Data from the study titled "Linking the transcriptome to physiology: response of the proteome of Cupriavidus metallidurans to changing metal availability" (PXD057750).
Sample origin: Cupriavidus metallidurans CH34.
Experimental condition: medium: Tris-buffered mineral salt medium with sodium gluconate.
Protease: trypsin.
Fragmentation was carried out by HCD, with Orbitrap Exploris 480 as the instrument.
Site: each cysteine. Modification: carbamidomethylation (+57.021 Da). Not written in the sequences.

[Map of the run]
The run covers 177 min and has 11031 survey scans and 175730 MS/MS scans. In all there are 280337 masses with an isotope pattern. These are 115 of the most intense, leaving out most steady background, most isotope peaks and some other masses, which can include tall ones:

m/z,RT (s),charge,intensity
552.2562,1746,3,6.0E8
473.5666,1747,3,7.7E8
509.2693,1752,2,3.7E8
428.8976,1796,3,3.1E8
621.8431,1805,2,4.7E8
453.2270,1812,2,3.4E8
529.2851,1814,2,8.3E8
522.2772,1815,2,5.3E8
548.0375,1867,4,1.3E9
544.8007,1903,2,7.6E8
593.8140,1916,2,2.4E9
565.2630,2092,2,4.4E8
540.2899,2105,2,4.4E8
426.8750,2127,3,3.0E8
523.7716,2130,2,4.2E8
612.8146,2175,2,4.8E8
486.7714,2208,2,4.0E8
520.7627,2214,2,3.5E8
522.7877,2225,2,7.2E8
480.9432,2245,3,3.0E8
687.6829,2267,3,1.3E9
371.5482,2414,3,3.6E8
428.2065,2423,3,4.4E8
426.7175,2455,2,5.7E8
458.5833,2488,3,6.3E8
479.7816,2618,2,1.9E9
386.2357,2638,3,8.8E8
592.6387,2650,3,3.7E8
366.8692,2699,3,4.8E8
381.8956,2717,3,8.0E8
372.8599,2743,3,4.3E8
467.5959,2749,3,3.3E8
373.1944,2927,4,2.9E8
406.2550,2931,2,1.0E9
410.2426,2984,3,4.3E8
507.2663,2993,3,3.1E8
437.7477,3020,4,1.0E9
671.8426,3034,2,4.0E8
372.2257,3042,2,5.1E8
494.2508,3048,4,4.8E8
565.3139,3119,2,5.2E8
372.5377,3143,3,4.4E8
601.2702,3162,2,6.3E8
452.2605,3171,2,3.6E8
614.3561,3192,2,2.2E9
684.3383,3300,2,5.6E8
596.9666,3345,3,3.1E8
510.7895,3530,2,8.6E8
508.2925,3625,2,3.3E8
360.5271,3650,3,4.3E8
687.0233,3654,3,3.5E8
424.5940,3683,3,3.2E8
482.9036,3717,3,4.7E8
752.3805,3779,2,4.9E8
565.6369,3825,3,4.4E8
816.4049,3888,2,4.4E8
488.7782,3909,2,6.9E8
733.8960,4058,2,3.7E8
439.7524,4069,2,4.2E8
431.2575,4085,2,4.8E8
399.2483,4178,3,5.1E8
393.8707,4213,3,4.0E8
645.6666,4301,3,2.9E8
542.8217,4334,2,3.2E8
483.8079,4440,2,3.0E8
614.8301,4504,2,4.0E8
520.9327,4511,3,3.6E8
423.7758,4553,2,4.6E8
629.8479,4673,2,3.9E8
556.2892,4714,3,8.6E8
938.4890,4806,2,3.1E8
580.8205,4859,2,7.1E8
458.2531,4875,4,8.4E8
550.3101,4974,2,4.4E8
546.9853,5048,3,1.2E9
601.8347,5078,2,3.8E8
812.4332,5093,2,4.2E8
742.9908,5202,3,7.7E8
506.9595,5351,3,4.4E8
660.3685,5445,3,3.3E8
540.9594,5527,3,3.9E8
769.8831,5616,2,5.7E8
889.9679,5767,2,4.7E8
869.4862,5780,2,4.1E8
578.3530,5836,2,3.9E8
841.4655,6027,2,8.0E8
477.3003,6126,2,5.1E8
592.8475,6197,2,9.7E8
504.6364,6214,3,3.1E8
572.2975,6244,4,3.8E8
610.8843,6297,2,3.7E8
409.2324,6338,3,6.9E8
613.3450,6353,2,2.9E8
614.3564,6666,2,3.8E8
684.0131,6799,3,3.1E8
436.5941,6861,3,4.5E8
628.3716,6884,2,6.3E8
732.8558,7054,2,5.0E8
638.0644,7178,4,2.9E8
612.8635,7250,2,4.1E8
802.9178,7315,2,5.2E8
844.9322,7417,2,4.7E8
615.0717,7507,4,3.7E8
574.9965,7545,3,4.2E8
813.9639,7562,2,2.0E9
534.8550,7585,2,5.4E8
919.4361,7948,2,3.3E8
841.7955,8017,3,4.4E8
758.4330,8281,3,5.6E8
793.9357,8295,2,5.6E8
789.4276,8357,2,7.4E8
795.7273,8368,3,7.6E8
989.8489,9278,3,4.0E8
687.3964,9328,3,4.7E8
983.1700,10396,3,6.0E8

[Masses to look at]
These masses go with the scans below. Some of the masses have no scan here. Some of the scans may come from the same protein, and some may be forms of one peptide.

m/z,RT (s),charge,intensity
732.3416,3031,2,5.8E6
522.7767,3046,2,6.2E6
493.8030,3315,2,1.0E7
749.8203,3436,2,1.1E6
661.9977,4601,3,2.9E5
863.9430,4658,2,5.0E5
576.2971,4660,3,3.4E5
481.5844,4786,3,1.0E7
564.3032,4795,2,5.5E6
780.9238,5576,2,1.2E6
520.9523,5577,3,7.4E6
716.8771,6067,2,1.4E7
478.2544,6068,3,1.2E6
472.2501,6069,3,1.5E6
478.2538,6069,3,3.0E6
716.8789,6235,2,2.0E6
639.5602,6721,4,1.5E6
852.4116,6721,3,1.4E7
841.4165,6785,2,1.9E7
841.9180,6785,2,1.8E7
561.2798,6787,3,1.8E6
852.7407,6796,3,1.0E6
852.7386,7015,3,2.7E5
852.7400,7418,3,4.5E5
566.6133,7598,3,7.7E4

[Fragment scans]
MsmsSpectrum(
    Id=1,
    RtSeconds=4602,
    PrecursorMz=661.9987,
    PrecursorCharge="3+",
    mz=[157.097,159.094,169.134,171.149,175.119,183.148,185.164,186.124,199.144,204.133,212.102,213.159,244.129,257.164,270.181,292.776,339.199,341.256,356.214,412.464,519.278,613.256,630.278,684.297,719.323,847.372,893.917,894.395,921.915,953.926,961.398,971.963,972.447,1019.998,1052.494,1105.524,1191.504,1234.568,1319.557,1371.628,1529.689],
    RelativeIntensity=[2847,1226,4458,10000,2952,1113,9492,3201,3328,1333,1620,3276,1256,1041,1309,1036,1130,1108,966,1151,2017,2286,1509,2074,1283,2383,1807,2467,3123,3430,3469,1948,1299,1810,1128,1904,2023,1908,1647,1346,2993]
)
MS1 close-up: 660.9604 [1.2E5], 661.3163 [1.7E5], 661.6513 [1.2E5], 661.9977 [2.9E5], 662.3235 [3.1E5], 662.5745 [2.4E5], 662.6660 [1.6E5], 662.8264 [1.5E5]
Ion assignments: 171.15: a2, 175.12: y1, 199.14: b2, 270.18: b3, 613.26: y4, 684.30: y5, 847.37: y6, 961.40: y7, 1191.50: y9, 1319.56: y10, 1529.69: y12
Top hit: VVAGKPLQTENYACMFR
Estimated confidence: confident
From: Glutamate and aspartate transporter subunit periplasmic-binding component of ABC superfamily (gltI, Q1LQI9)

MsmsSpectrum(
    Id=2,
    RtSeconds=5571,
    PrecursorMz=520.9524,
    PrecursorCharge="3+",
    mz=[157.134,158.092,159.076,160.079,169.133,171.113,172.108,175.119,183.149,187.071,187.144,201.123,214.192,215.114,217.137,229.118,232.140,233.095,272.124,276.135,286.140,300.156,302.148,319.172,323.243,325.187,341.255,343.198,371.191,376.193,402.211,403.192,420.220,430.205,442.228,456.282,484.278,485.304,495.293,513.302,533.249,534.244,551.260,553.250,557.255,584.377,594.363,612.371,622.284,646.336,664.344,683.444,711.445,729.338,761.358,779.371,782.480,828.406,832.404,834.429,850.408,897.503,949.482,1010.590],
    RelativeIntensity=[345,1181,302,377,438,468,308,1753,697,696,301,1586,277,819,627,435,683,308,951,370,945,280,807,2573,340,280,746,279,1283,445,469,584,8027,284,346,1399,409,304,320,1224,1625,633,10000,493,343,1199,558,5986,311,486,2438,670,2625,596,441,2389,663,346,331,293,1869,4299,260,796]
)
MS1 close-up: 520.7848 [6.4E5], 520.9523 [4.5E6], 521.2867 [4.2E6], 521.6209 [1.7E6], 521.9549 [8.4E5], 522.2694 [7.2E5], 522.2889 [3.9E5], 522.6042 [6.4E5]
Ion assignments: 158.09: y1-NH3, 159.08: int(AD-CO), 171.11: int(VA), 175.12: y1, 187.07: int(AD), 201.12: int(DI-CO), 214.19: a2, 215.11: y2-NH3, 229.12: int(DI), 232.14: y2, 233.10: int(MT), 272.12: int(VDG), 276.14: y5++, 286.14: int(VAD), 300.16: int(ADI), 302.15: y3-NH3, 319.17: y3, 323.24: b3-H2O, 341.26: b3, 371.19: int(VDGV), 402.21: y4-H2O, 403.19: y4-NH3, 420.22: y4, 456.28: b4, 495.29: b5-H2O, 513.30: b5, 533.25: y5-H2O, 551.26: y5, 584.38: a6, 594.36: b6-H2O, 612.37: b6, 646.34: y6-H2O, 664.34: y6, 683.44: a7, 711.45: b7, 761.36: y7-H2O, 779.37: y7, 782.48: b8, 832.40: y8-H2O, 850.41: y8, 897.50: b9, 949.48: y9, 1010.59: b10
Top hit: KLVDGVVADIMTSGR
Estimated confidence: confident
From: Glutamate and aspartate transporter subunit periplasmic-binding component of ABC superfamily (gltI, Q1LQI9)

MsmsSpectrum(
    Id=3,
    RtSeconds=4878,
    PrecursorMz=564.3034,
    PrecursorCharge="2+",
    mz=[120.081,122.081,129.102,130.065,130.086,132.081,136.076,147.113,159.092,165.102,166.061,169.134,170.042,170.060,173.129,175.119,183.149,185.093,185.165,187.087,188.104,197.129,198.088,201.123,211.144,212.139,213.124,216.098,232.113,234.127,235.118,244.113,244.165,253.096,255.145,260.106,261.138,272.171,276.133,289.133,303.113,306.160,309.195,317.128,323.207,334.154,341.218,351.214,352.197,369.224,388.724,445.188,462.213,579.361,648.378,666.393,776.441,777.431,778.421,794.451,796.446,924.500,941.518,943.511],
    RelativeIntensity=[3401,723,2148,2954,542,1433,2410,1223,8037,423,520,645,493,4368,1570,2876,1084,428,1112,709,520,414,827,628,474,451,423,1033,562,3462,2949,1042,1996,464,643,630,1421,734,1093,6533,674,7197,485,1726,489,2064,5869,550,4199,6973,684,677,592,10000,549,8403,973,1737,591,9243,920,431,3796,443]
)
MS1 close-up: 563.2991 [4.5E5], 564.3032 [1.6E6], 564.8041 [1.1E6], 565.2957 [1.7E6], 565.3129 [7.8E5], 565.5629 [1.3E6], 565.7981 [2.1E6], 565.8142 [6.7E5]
Ion assignments: 120.08: immonium F, 159.09: immonium W, 175.12: y1, 183.15: int(PI-CO), 185.09: int(SP), 188.10: int(QS-CO), 198.09: int(QS-H2O), 211.14: int(PI), 216.10: int(QS), 255.15: y2-NH3, 272.17: y2, 276.13: int(FQ), 306.16: a2, 334.15: b2, 351.21: y3-H2O, 352.20: y3-NH3, 369.22: y3, 388.72: y7-H2O++, 445.19: b3-NH3, 462.21: b3, 579.36: y5, 648.38: y6-H2O, 666.39: y6, 776.44: y7-H2O, 777.43: y7-NH3, 794.45: y7, 924.50: y8-NH3, 941.52: y8
Top hit: WFQSPIPPR
Estimated confidence: confident
From: Glutamate and aspartate transporter subunit periplasmic-binding component of ABC superfamily (gltI, Q1LQI9)

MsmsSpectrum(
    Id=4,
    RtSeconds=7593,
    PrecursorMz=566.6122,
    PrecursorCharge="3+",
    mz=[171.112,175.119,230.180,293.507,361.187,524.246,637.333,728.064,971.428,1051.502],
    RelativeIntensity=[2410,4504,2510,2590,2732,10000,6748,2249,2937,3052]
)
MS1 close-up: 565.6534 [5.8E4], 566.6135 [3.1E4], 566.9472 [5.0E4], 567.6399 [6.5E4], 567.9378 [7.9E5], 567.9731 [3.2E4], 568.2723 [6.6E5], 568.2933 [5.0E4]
Ion assignments: 175.12: y1, 361.19: b4, 524.25: y4, 637.33: y5
Top hit: AAAFVM(ox)DEPLLYGER
Estimated confidence: probable
From: Glutamate and aspartate transporter subunit periplasmic-binding component of ABC superfamily (gltI, Q1LQI9)

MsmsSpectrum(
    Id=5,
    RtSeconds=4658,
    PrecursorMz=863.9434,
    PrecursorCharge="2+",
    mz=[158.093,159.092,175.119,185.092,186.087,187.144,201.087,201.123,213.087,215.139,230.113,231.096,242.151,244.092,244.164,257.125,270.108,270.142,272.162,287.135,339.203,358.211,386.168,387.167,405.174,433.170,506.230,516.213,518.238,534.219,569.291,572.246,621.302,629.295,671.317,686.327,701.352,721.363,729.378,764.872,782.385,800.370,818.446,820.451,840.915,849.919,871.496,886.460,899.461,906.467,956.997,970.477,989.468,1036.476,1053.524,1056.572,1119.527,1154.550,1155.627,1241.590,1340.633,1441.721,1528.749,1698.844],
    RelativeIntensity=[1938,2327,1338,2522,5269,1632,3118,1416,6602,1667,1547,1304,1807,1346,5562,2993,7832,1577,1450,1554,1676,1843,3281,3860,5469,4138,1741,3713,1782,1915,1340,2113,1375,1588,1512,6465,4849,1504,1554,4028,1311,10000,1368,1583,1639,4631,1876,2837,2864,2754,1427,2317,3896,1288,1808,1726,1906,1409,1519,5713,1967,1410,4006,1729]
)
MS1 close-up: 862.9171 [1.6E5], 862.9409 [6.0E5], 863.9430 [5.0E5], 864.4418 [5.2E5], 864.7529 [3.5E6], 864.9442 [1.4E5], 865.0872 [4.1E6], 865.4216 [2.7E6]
Ion assignments: 158.09: a2, 159.09: immonium W, 186.09: b2, 244.09: y2-H2O, 257.13: b3, 386.17: b4, 572.25: b5, 671.32: b6, 701.35: y6, 886.46: y8, 1056.57: y10, 1155.63: y11
Top hit: NAAEWVVAGKPLQTEN
Estimated confidence: probable
From: Glutamate and aspartate transporter subunit periplasmic-binding component of ABC superfamily (gltI, Q1LQI9)

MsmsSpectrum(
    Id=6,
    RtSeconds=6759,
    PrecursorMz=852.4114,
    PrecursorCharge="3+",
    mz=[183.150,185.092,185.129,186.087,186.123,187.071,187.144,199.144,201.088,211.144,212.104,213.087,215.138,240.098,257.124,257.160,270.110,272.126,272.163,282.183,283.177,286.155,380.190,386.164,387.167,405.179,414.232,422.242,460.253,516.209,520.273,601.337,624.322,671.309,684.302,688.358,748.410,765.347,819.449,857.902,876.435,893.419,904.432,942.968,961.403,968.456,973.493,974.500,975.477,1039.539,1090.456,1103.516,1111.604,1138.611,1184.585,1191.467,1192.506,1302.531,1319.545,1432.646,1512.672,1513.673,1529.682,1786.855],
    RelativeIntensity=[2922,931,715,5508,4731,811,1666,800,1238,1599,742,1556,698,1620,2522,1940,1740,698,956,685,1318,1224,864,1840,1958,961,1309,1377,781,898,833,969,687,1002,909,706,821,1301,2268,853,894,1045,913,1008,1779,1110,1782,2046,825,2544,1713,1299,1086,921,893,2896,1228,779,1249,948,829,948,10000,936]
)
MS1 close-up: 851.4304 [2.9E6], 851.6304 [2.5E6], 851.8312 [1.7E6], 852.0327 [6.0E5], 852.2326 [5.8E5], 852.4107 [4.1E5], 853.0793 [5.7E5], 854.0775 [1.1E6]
Relative to scan 1, the neutral mass is about 571.24 Da heavier. Shared peaks include that scan's y5, y7, y10 and y12.
Ion assignments: 186.09: b2, 240.10: b3-NH3, 257.12: b3, 257.16: int(AGK), 272.13: int(AAE), 283.18: int(GKP), 386.16: b4, 387.17: int(AEW), 671.31: b6, 684.30: y5, 765.35: y12++, 857.90: y14++, 893.42: y15++, 942.97: y16++, 961.40: y7, 1090.46: y8, 1302.53: y10-NH3, 1319.55: y10, 1432.65: y11, 1512.67: y12-NH3, 1513.67: y12-NH3 M+1, 1529.68: y12
Top hit: NAAEWVVAGKPLQTENYACMFR
Estimated confidence: confident
From: Glutamate and aspartate transporter subunit periplasmic-binding component of ABC superfamily (gltI, Q1LQI9)

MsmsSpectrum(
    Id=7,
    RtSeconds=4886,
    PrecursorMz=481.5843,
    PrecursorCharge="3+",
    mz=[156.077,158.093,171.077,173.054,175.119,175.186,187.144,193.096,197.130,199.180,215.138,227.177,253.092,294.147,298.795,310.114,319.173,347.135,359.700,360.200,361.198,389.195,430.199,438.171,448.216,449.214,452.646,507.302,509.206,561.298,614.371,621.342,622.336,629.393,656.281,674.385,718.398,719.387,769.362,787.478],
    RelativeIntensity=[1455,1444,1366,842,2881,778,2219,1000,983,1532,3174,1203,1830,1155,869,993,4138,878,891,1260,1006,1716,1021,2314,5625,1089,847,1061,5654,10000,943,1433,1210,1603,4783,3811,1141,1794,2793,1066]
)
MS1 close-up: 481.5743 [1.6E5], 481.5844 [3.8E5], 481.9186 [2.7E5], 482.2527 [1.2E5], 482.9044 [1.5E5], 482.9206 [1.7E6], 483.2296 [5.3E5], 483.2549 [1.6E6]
Ion assignments: 158.09: y1-NH3, 175.12: y1, 199.18: int(LI-CO), 227.18: int(LI), 253.09: b2, 310.11: b3, 319.17: y3, 430.20: y4-H2O, 438.17: b4, 448.22: y4, 509.21: b5, 561.30: y5, 656.28: b6, 674.39: y6, 769.36: b7, 787.48: y7
Top hit: DHGQAFLILESGR
Estimated confidence: confident
From: Glutamate and aspartate transporter subunit periplasmic-binding component of ABC superfamily (gltI, Q1LQI9)

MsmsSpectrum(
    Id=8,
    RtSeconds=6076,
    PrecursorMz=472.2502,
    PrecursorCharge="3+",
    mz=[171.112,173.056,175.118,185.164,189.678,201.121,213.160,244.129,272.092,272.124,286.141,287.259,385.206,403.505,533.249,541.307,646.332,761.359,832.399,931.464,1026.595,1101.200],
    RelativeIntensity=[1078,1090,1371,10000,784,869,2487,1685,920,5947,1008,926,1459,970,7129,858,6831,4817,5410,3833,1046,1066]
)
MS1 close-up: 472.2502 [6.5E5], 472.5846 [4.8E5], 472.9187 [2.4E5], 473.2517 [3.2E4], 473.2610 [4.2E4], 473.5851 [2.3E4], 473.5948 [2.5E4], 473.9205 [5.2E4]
Ion assignments: 171.11: int(VA), 173.06: int(DG), 175.12: y1, 185.16: a2, 213.16: b2, 272.12: int(VDG), 286.14: int(VAD), 385.21: b4, 533.25: y5, 646.33: y6, 761.36: y7, 832.40: y8, 931.46: y9
Top hit: LVDGVVADIMT(-h2o)SGR
Estimated confidence: possible
Other contenders: LVDGVVADIMTS(-h2o)GR (possible)
The site of the modification is ambiguous.
From: Glutamate and aspartate transporter subunit periplasmic-binding component of ABC superfamily (gltI, Q1LQI9)

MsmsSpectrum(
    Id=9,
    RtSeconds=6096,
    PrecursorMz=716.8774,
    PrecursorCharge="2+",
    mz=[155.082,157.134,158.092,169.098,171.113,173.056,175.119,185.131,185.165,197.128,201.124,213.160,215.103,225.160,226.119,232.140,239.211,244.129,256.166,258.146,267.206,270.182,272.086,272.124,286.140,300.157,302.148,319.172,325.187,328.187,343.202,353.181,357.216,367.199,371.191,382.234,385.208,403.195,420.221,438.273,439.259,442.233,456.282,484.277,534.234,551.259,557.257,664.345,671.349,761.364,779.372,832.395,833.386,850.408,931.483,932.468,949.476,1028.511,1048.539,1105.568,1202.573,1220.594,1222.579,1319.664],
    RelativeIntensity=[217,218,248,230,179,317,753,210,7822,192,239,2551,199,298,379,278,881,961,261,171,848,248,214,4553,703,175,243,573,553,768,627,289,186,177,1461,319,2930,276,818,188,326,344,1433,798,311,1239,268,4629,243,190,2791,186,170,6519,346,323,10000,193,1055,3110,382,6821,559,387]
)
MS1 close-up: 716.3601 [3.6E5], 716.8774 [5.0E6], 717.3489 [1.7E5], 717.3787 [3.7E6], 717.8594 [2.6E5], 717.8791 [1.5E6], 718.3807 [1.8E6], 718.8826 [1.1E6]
Against scan 2, this peptide measures about 128.10 Da lighter. Recurring here: scan 2's y2, y3, y4, y5, y6, y7, y8 and y9. Moved by the same mass: that scan's b3 to 213.16 (b2 here), b4 to 328.19 (b3 here), b5 to 385.21 (b4 here), b6 to 484.28 (b5 here).
Ion assignments: 158.09: y1-NH3, 171.11: int(VA), 173.06: int(DG), 175.12: y1, 185.17: a2, 213.16: b2, 215.10: int(VD), 232.14: y2, 256.17: int(GVV), 270.18: int(VVA), 272.12: int(VDG), 286.14: int(VAD), 300.16: int(ADI), 302.15: y3-NH3, 319.17: y3, 328.19: b3, 357.22: a4, 367.20: b4-H2O, 371.19: int(VDGV), 385.21: b4, 403.20: y4-NH3, 420.22: y4, 456.28: a5, 484.28: b5, 534.23: y5-NH3, 551.26: y5, 664.35: y6, 761.36: y7-H2O, 779.37: y7, 832.40: y8-H2O, 833.39: y8-NH3, 850.41: y8, 949.48: y9, 1048.54: y10, 1105.57: y11, 1202.57: y12-H2O, 1220.59: y12, 1319.66: y13
Top hit: LVDGVVADIMTSGR
Estimated confidence: confident
From: Glutamate and aspartate transporter subunit periplasmic-binding component of ABC superfamily (gltI, Q1LQI9)

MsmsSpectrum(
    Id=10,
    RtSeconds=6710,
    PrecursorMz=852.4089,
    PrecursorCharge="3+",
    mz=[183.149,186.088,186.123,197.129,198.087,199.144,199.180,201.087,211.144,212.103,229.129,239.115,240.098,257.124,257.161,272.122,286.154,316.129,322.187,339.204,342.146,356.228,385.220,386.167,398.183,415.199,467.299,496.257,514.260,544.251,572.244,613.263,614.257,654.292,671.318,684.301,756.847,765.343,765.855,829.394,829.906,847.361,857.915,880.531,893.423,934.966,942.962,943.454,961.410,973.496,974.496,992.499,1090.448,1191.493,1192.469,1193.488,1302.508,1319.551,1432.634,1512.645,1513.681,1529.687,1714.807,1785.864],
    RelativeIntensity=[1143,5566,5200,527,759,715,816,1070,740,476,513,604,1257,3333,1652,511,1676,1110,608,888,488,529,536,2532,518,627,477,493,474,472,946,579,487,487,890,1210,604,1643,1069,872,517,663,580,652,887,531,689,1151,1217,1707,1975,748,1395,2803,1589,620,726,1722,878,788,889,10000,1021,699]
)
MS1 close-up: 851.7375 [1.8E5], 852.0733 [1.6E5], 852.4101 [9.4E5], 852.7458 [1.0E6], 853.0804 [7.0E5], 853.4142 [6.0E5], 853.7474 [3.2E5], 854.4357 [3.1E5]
Same precursor as scan 6. Shared peaks include scan 6's y8, y10, y11, y12, y12++, y14++, y15++ and y16++.
Ion assignments: 183.15: int(PL-CO), 186.09: b2, 186.12: int(GK), 199.14: int(VV), 201.09: int(AE), 211.14: int(PL), 229.13: a3, 239.12: b3-H2O, 240.10: b3-NH3, 257.12: b3, 257.16: int(AGK), 272.12: int(AAE), 286.15: int(WV), 316.13: int(EW), 322.19: y2, 339.20: int(PLQ), 356.23: int(VAGK), 386.17: b4, 415.20: int(EWV), 467.30: int(KPLQ), 544.25: a5, 572.24: b5, 613.26: y4, 654.29: b6-NH3, 671.32: b6, 684.30: y5, 756.85: y12-NH3++, 765.34: y12++, 829.39: y13++, 847.36: y6, 857.92: y14++, 893.42: y15++, 942.96: y16++, 961.41: y7, 992.50: y17++, 1090.45: y8, 1191.49: y9, 1302.51: y10-NH3, 1319.55: y10, 1432.63: y11, 1512.65: y12-NH3, 1529.69: y12, 1714.81: y14, 1785.86: y15
Top hit: NAAEWVVAGKPLQTENYACMFR
Estimated confidence: confident
From: Glutamate and aspartate transporter subunit periplasmic-binding component of ABC superfamily (gltI, Q1LQI9)

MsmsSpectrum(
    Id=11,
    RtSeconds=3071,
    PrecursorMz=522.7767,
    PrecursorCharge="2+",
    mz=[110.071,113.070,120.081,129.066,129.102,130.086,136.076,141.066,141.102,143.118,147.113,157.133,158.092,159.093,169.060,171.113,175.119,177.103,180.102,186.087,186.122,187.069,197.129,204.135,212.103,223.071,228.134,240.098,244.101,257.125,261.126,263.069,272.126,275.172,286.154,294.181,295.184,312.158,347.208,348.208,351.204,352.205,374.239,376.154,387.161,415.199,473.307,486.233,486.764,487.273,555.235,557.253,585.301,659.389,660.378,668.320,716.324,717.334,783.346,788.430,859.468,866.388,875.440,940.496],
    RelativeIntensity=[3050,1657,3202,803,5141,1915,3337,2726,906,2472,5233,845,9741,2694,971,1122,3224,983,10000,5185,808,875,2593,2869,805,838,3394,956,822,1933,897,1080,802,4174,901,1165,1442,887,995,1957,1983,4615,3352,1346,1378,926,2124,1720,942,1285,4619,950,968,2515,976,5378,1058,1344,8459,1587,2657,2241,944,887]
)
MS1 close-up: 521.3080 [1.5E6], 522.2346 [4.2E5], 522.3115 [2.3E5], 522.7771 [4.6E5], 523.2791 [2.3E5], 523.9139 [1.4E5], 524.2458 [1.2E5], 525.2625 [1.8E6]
Compared with scan 5, this peptide measures about 682.33 Da lighter. Shared peaks include scan 5's b2 and b3. Shifted by that mass: scan 5's y10 to 374.24 (y4 here).
Ion assignments: 129.10: y1-H2O, 130.09: y1-NH3, 147.11: y1, 158.09: a2, 159.09: immonium W, 169.06: b2-NH3, 186.09: b2, 186.12: y2-H2O, 204.14: y2, 228.13: int(VAG), 240.10: b3-NH3, 257.13: b3, 272.13: int(AAE), 275.17: y3, 374.24: y4, 415.20: int(EWV), 473.31: y5, 486.23: int(AEWV), 659.39: y6, 788.43: y7, 859.47: y8
Top hit: NAAEWVVAGK
Estimated confidence: confident
From: Glutamate and aspartate transporter subunit periplasmic-binding component of ABC superfamily (gltI, Q1LQI9)

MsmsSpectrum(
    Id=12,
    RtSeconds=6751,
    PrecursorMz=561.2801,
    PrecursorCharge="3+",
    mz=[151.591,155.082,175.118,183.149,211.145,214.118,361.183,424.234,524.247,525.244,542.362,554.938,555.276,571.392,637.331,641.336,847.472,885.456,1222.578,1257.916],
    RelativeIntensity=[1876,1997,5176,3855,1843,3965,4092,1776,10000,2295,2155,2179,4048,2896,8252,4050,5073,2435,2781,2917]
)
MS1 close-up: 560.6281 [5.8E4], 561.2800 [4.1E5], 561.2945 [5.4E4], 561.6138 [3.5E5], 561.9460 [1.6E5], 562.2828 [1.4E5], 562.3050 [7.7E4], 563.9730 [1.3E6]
Compared with scan 4, the neutral mass is about 16.00 Da lighter. Shared peaks include scan 4's b4, y1, y4 and y5.
Ion assignments: 175.12: y1, 183.15: int(PL-CO), 211.15: int(PL), 214.12: b3, 361.18: b4, 424.23: y7++, 524.25: y4, 555.28: parent-H2O+++, 637.33: y5, 847.47: y7, 1222.58: y10
Top hit: AAAFVMDEPLLYGER
Estimated confidence: confident
From: Glutamate and aspartate transporter subunit periplasmic-binding component of ABC superfamily (gltI, Q1LQI9)

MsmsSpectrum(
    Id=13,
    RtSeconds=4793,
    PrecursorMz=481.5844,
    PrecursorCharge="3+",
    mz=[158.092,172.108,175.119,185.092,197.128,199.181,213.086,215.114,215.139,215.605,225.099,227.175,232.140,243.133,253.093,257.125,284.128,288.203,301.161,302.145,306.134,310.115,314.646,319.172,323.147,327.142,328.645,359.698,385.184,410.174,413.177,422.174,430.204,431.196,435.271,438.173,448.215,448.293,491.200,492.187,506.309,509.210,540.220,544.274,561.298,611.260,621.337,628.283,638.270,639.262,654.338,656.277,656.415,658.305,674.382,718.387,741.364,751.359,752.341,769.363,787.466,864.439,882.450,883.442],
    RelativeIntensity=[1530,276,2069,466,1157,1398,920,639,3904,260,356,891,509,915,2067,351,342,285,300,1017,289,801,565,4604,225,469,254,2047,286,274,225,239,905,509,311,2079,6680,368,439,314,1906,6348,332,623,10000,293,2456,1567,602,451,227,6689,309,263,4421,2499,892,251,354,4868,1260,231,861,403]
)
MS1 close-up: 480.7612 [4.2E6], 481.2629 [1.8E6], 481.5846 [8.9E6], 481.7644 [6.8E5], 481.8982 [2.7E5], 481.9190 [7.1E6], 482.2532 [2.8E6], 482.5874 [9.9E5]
The same precursor as scan 7, but 2 min earlier. The peaks in common include that scan's b6, b7, y1, y3, y4, y5, y6 and y7.
Ion assignments: 158.09: y1-NH3, 175.12: y1, 199.18: int(LI-CO), 215.11: y2-NH3, 215.14: int(LE-CO), 215.61: y4-H2O++, 225.10: a2, 227.18: int(LI), 232.14: y2, 243.13: int(LE), 253.09: b2, 257.13: int(GQA), 301.16: y3-H2O, 302.15: y3-NH3, 310.12: b3, 319.17: y3, 323.15: int(HGQ), 328.65: b6++, 385.18: b7++, 430.20: y4-H2O, 438.17: b4, 448.22: y4, 491.20: b5-H2O, 492.19: b5-NH3, 509.21: b5, 544.27: y5-NH3, 561.30: y5, 628.28: a6, 638.27: b6-H2O, 656.28: b6, 674.38: y6, 741.36: a7, 752.34: b7-NH3, 769.36: b7, 787.47: y7, 864.44: b8-H2O, 882.45: b8
Top hit: DHGQAFLILESGR
Estimated confidence: confident
From: Glutamate and aspartate transporter subunit periplasmic-binding component of ABC superfamily (gltI, Q1LQI9)

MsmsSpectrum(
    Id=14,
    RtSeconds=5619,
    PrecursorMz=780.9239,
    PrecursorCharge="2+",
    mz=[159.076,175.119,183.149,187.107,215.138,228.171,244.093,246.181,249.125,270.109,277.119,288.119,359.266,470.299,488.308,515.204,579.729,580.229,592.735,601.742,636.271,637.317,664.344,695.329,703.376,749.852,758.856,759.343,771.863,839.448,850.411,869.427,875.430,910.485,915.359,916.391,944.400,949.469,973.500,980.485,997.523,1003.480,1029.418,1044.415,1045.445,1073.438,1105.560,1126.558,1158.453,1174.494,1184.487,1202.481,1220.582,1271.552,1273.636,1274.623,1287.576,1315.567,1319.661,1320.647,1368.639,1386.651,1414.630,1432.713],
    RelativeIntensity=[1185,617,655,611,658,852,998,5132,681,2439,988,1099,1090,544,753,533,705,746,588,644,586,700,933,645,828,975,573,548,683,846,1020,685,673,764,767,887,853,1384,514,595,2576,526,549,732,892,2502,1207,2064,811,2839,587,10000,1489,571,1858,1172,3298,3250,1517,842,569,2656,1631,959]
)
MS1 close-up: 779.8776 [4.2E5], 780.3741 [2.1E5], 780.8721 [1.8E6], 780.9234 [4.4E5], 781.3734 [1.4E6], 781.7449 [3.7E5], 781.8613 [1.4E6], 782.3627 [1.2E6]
Same neutral mass as scan 2, in a different charge state. The peaks in common include scan 2's y1, y6, y8 and y9.
Ion assignments: 175.12: y1, 664.34: y6, 850.41: y8, 949.47: y9, 1105.56: y11, 1220.58: y12, 1319.66: y13
Top hit: KLVDGVVADIMTSGR
Estimated confidence: probable
From: Glutamate and aspartate transporter subunit periplasmic-binding component of ABC superfamily (gltI, Q1LQI9)

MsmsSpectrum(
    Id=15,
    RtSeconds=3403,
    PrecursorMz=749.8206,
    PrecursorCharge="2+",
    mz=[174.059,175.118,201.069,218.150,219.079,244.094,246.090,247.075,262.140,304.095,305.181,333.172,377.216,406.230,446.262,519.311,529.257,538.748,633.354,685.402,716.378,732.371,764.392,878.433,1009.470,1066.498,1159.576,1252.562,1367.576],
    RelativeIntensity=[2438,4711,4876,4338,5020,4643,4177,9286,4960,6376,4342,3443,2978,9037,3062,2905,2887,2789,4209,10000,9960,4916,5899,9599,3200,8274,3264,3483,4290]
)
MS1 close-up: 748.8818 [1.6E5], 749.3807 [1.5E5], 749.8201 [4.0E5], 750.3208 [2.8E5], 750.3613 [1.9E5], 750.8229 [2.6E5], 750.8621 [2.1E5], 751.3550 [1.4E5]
Ion assignments: 218.15: y2, 219.08: a2, 244.09: int(GEG), 246.09: int(MN), 247.08: b2, 304.10: b3, 305.18: y3, 406.23: y4, 519.31: y5, 633.35: y6, 764.39: y7, 878.43: y8, 1009.47: y9, 1066.50: y10, 1252.56: y12, 1367.58: y13
Top hit: MN(deam)GEGMNMNLTSAK
Estimated confidence: confident
From: Glutamate and aspartate transporter subunit periplasmic-binding component of ABC superfamily (gltI, Q1LQI9)

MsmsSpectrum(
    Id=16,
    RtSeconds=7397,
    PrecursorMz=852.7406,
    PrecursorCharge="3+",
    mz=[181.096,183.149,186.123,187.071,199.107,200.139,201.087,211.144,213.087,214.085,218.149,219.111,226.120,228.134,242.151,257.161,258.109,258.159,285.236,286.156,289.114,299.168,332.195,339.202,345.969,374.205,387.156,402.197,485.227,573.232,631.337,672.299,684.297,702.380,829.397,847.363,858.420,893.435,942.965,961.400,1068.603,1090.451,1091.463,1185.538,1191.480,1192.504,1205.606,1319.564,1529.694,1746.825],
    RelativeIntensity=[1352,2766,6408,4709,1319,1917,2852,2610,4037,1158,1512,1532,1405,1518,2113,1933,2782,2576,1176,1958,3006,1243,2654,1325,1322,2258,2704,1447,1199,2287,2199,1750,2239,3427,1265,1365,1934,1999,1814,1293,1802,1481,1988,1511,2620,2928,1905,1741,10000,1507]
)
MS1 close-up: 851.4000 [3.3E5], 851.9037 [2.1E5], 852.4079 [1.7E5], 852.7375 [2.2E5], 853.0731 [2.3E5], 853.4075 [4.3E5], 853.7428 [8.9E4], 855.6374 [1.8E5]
Relative to scan 6, the neutral mass is about 0.99 Da heavier. The peaks in common include scan 6's y5, y7, y8, y10, y12, y15++ and y16++. Moved by the same mass: scan 6's b2 to 187.07, b3 to 258.11, b4 to 387.16, b6 to 672.30.
Ion assignments: 187.07: b2, 228.13: int(VAG), 257.16: int(AGK), 258.11: b3, 339.20: int(PLQ), 387.16: b4, 573.23: b5, 672.30: b6, 684.30: y5, 829.40: y13++, 847.36: y6, 893.44: y15++, 942.97: y16++, 961.40: y7, 1090.45: y8, 1091.46: y8 M+1, 1191.48: y9, 1319.56: y10, 1529.69: y12
Top hit: N(deam)AAEWVVAGKPLQTENYACMFR
Estimated confidence: probable
From: Glutamate and aspartate transporter subunit periplasmic-binding component of ABC superfamily (gltI, Q1LQI9)

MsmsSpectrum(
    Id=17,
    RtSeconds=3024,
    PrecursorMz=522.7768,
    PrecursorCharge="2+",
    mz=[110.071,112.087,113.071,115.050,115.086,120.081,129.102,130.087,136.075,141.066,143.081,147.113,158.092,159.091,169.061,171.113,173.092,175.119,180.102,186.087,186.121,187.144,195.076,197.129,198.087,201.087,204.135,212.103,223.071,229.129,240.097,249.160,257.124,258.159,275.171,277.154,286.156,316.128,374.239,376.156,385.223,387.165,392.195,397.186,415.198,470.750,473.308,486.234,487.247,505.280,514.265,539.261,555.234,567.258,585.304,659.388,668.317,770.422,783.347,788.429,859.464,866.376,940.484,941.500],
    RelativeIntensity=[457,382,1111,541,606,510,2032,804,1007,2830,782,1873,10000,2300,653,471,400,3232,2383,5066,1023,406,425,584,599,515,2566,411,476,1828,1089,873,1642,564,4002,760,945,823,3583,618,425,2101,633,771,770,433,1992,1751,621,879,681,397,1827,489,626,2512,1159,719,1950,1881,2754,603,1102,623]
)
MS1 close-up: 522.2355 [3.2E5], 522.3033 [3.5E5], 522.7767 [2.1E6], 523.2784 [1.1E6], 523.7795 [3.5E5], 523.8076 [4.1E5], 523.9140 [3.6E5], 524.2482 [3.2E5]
The same precursor as scan 11. Shared peaks include scan 11's y1, y2, y3, y4, y5, y6, y7 and y8.
Ion assignments: 115.09: int(AA-CO), 129.10: y1-H2O, 130.09: y1-NH3, 143.08: int(AA), 147.11: y1, 158.09: a2, 159.09: immonium W, 169.06: b2-NH3, 171.11: int(VA), 173.09: int(AE-CO), 186.09: b2, 201.09: int(AE), 204.14: y2, 229.13: a3, 240.10: b3-NH3, 257.12: b3, 258.16: int(WV-CO), 275.17: y3, 286.16: int(WV), 316.13: int(EW), 374.24: y4, 385.22: int(WVV), 387.17: int(AEW), 397.19: int(EWV-H2O), 415.20: int(EWV), 473.31: y5, 486.23: int(AEWV), 514.27: parent-NH3++, 659.39: y6, 770.42: y7-H2O, 788.43: y7, 859.46: y8
Top hit: NAAEWVVAGK
Estimated confidence: confident
From: Glutamate and aspartate transporter subunit periplasmic-binding component of ABC superfamily (gltI, Q1LQI9)

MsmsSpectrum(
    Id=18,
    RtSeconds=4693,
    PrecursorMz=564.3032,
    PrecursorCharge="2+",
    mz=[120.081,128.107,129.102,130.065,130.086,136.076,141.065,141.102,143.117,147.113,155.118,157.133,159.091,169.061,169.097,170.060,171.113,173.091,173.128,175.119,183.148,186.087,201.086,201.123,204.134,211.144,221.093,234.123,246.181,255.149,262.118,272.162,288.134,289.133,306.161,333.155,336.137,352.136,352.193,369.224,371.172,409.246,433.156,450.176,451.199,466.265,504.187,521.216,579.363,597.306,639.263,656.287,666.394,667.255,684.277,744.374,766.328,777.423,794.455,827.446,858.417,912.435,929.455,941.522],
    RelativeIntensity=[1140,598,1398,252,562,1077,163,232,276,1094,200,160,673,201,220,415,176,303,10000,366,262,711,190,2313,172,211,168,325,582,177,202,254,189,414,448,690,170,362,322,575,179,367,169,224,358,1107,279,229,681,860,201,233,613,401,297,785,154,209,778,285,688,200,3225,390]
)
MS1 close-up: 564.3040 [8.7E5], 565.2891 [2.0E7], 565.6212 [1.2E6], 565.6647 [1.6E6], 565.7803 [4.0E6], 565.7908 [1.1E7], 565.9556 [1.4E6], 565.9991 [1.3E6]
Same precursor as scan 3, but 3 min earlier. Recurring here: scan 3's y1, y3, y5, y6, y7 and y8.
Ion assignments: 120.08: immonium F, 159.09: immonium W, 175.12: y1, 255.15: y2-NH3, 306.16: a2, 369.22: y3, 579.36: y5, 666.39: y6, 777.42: y7-NH3, 794.46: y7, 941.52: y8
Top hit: WFQSPIPPR
Estimated confidence: confident
From: Glutamate and aspartate transporter subunit periplasmic-binding component of ABC superfamily (gltI, Q1LQI9)
Probable second peptide in the scan: TVANFMGYVK (2+, m/z 565.29): 147.11: y1, 201.12: b2, 246.18: y2, 272.16: b3, 409.25: y3, 466.27: y4, 597.31: y5, 744.37: y6, 858.42: y7, 929.46: y8

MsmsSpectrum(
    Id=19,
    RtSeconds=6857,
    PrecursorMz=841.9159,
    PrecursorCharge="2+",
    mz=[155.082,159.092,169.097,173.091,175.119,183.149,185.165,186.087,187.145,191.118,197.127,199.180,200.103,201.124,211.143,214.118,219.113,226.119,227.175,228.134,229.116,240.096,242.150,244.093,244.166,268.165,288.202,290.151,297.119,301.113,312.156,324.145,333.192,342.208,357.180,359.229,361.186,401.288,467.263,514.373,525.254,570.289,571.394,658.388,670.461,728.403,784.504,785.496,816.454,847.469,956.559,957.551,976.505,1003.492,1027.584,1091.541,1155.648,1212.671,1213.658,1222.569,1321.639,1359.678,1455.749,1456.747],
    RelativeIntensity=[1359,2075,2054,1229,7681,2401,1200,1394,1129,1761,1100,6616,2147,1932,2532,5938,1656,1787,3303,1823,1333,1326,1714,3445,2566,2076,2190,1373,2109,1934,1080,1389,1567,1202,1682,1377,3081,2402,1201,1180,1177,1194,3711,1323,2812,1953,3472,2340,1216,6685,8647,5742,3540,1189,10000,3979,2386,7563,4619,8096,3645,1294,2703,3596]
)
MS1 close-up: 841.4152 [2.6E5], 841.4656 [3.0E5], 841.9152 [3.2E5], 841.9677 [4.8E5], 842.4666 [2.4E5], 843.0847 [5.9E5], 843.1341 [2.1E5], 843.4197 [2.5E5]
Ion assignments: 175.12: y1, 214.12: b3, 290.15: int(AAF), 333.19: a4, 361.19: b4, 847.47: y7, 976.51: y8, 1091.54: y9, 1222.57: y10, 1321.64: b12
Top hit: AAAFVMDEPLLYGER selected as M+1
Estimated confidence: confident
From: Glutamate and aspartate transporter subunit periplasmic-binding component of ABC superfamily (gltI, Q1LQI9)

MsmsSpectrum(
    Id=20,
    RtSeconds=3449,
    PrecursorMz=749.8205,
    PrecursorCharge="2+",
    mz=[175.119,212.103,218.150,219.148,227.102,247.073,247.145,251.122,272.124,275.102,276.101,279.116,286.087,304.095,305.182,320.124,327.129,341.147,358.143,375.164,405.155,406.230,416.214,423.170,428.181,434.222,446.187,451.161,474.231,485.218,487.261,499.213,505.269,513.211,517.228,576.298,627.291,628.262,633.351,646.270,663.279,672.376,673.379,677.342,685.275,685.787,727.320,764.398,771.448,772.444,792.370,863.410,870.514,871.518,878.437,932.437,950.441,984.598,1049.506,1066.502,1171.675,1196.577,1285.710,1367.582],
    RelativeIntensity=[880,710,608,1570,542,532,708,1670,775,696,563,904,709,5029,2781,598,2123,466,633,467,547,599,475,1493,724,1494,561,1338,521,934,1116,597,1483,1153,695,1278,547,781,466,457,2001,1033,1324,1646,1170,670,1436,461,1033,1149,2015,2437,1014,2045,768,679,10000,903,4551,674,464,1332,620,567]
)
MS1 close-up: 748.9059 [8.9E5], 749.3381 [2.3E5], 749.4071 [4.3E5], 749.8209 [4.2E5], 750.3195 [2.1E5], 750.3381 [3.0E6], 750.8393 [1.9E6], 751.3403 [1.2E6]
Same precursor as scan 15. Shared peaks include scan 15's y2, y3, y4, y6, y7, y8, y10 and y13.
Ion assignments: 218.15: y2, 247.07: b2, 276.10: a3, 286.09: b3-H2O, 304.10: b3, 305.18: y3, 406.23: y4, 633.35: y6, 764.40: y7, 878.44: y8, 1066.50: y10, 1367.58: y13
Top hit: MN(deam)GEGMNMNLTSAK
Estimated confidence: confident
From: Glutamate and aspartate transporter subunit periplasmic-binding component of ABC superfamily (gltI, Q1LQI9)

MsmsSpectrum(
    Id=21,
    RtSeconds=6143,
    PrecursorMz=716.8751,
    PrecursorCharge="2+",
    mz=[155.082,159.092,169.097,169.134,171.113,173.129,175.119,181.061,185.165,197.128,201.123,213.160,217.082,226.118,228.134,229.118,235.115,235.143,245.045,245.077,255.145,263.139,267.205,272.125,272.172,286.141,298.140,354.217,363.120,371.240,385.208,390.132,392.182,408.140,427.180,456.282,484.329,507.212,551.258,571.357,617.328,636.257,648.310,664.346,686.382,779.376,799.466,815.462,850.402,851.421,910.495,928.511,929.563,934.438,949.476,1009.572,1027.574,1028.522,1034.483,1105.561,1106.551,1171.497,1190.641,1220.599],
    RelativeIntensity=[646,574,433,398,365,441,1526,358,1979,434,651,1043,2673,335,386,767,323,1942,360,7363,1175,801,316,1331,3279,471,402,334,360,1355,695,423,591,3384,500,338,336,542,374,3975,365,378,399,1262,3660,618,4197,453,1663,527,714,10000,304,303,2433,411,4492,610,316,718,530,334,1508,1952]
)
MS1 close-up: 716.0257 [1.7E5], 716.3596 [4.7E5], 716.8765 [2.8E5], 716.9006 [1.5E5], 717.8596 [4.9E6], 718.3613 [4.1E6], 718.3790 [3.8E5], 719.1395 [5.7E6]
Same precursor as scan 9. Shared peaks include that scan's y1, y5, y6, y7, y8, y9, y11 and y12.
Ion assignments: 175.12: y1, 185.17: a2, 213.16: b2, 385.21: b4, 551.26: y5, 664.35: y6, 779.38: y7, 850.40: y8, 949.48: y9, 1105.56: y11, 1220.60: y12
Top hit: LVDGVVADIMTSGR
Estimated confidence: confident
From: Glutamate and aspartate transporter subunit periplasmic-binding component of ABC superfamily (gltI, Q1LQI9)
Probable second peptide in the scan: DEYVELDSIVPR (2+, m/z 717.86): 245.08: b2, 272.17: y2, 371.24: y3, 408.14: b3, 507.21: b4, 571.36: y5, 686.38: y6, 799.47: y7, 928.51: y8, 1027.57: y9, 1190.64: y10

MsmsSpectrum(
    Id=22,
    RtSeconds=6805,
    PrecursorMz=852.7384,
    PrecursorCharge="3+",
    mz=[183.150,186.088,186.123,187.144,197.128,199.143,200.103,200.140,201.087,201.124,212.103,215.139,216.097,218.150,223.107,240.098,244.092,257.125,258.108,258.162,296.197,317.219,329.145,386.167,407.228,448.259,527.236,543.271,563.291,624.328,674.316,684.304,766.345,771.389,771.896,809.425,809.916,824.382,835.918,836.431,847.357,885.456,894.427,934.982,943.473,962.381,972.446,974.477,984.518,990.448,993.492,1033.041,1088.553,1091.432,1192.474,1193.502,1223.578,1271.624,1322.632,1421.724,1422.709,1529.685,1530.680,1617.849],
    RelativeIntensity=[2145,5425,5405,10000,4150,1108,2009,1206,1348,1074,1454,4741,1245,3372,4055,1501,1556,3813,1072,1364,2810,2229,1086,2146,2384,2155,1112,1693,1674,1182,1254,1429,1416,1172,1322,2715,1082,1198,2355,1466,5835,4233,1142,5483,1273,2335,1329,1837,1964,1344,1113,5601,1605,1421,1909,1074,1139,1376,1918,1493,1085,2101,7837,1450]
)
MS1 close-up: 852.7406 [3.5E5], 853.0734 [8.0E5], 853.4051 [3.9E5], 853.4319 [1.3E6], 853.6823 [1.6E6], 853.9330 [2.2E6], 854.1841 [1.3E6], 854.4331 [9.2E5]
Relative to scan 6, the neutral mass is about 0.98 Da heavier. Recurring here: scan 6's b2, b3, b4 and y5. Shifted by that mass: scan 6's y7 to 962.38, y8 to 1091.43, y12 to 1530.68.
Ion assignments: 186.09: b2, 240.10: b3-NH3, 257.13: b3, 386.17: b4, 684.30: y5, 824.38: b8-NH3, 847.36: y6, 962.38: y7, 1091.43: y8, 1192.47: y9, 1530.68: y12
Top hit: NAAEWVVAGKPLQTEN(deam)YACMFR
Estimated confidence: probable
From: Glutamate and aspartate transporter subunit periplasmic-binding component of ABC superfamily (gltI, Q1LQI9)

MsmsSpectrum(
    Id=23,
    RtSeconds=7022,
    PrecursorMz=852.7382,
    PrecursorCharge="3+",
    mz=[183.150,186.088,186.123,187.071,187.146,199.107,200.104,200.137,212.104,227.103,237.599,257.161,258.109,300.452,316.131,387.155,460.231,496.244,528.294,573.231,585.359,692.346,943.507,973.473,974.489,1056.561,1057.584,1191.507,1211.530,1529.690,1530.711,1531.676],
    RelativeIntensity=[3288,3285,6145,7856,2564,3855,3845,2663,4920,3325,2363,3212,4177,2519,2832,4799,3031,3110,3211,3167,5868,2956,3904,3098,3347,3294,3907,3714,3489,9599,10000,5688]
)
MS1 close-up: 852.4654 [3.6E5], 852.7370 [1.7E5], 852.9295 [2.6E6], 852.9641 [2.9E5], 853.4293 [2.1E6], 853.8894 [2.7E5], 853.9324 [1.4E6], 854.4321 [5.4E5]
The same precursor as scan 16, but 6 min earlier. Shared peaks include scan 16's b2, b3, b4, b5 and y12.
Ion assignments: 187.07: b2, 257.16: int(AGK), 258.11: b3, 387.16: b4, 573.23: b5, 1529.69: y12
Top hit: N(deam)AAEWVVAGKPLQTENYACMFR
Estimated confidence: probable
From: Glutamate and aspartate transporter subunit periplasmic-binding component of ABC superfamily (gltI, Q1LQI9)

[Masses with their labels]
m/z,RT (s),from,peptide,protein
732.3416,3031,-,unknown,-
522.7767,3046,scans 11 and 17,NAAEWVVAGK,gltI
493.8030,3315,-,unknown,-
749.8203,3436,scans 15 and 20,MN(deam)GEGMNMNLTSAK,gltI
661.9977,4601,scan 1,VVAGKPLQTENYACMFR,gltI
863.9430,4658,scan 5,NAAEWVVAGKPLQTEN,gltI
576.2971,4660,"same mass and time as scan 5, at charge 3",NAAEWVVAGKPLQTEN,gltI
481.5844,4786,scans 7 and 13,DHGQAFLILESGR,gltI
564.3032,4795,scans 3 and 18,WFQSPIPPR,gltI
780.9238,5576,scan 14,KLVDGVVADIMTSGR,gltI
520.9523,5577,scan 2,KLVDGVVADIMTSGR,gltI
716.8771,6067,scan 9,LVDGVVADIMTSGR,gltI
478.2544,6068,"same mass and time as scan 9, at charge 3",LVDGVVADIMTSGR,gltI
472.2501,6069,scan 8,LVDGVVADIMT(-h2o)SGR (site uncertain),gltI
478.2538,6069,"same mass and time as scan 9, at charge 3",LVDGVVADIMTSGR,gltI
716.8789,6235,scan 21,LVDGVVADIMTSGR,gltI
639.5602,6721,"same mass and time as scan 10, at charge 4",NAAEWVVAGKPLQTENYACMFR,gltI
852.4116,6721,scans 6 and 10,NAAEWVVAGKPLQTENYACMFR,gltI
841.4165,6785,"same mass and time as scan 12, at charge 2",AAAFVMDEPLLYGER,gltI
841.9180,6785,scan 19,AAAFVMDEPLLYGER selected as M+1,gltI
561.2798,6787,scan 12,AAAFVMDEPLLYGER,gltI
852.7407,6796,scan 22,NAAEWVVAGKPLQTEN(deam)YACMFR,gltI
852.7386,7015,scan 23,N(deam)AAEWVVAGKPLQTENYACMFR,gltI
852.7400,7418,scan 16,N(deam)AAEWVVAGKPLQTENYACMFR,gltI
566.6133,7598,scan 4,AAAFVM(ox)DEPLLYGER,gltI

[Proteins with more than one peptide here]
- Scans 1, 2, 3, 4, 5, 6, 7, 8, 9, 10, 11, 12, 13, 14, 15, 16, 17, 18, 19, 20, 21, 22 and 23: 10 peptides of Glutamate and aspartate transporter subunit periplasmic-binding component of ABC superfamily (gltI, Q1LQI9). These scans cover residues 172-213, 218-239, 247-261 and 269-277 of its 302 residues.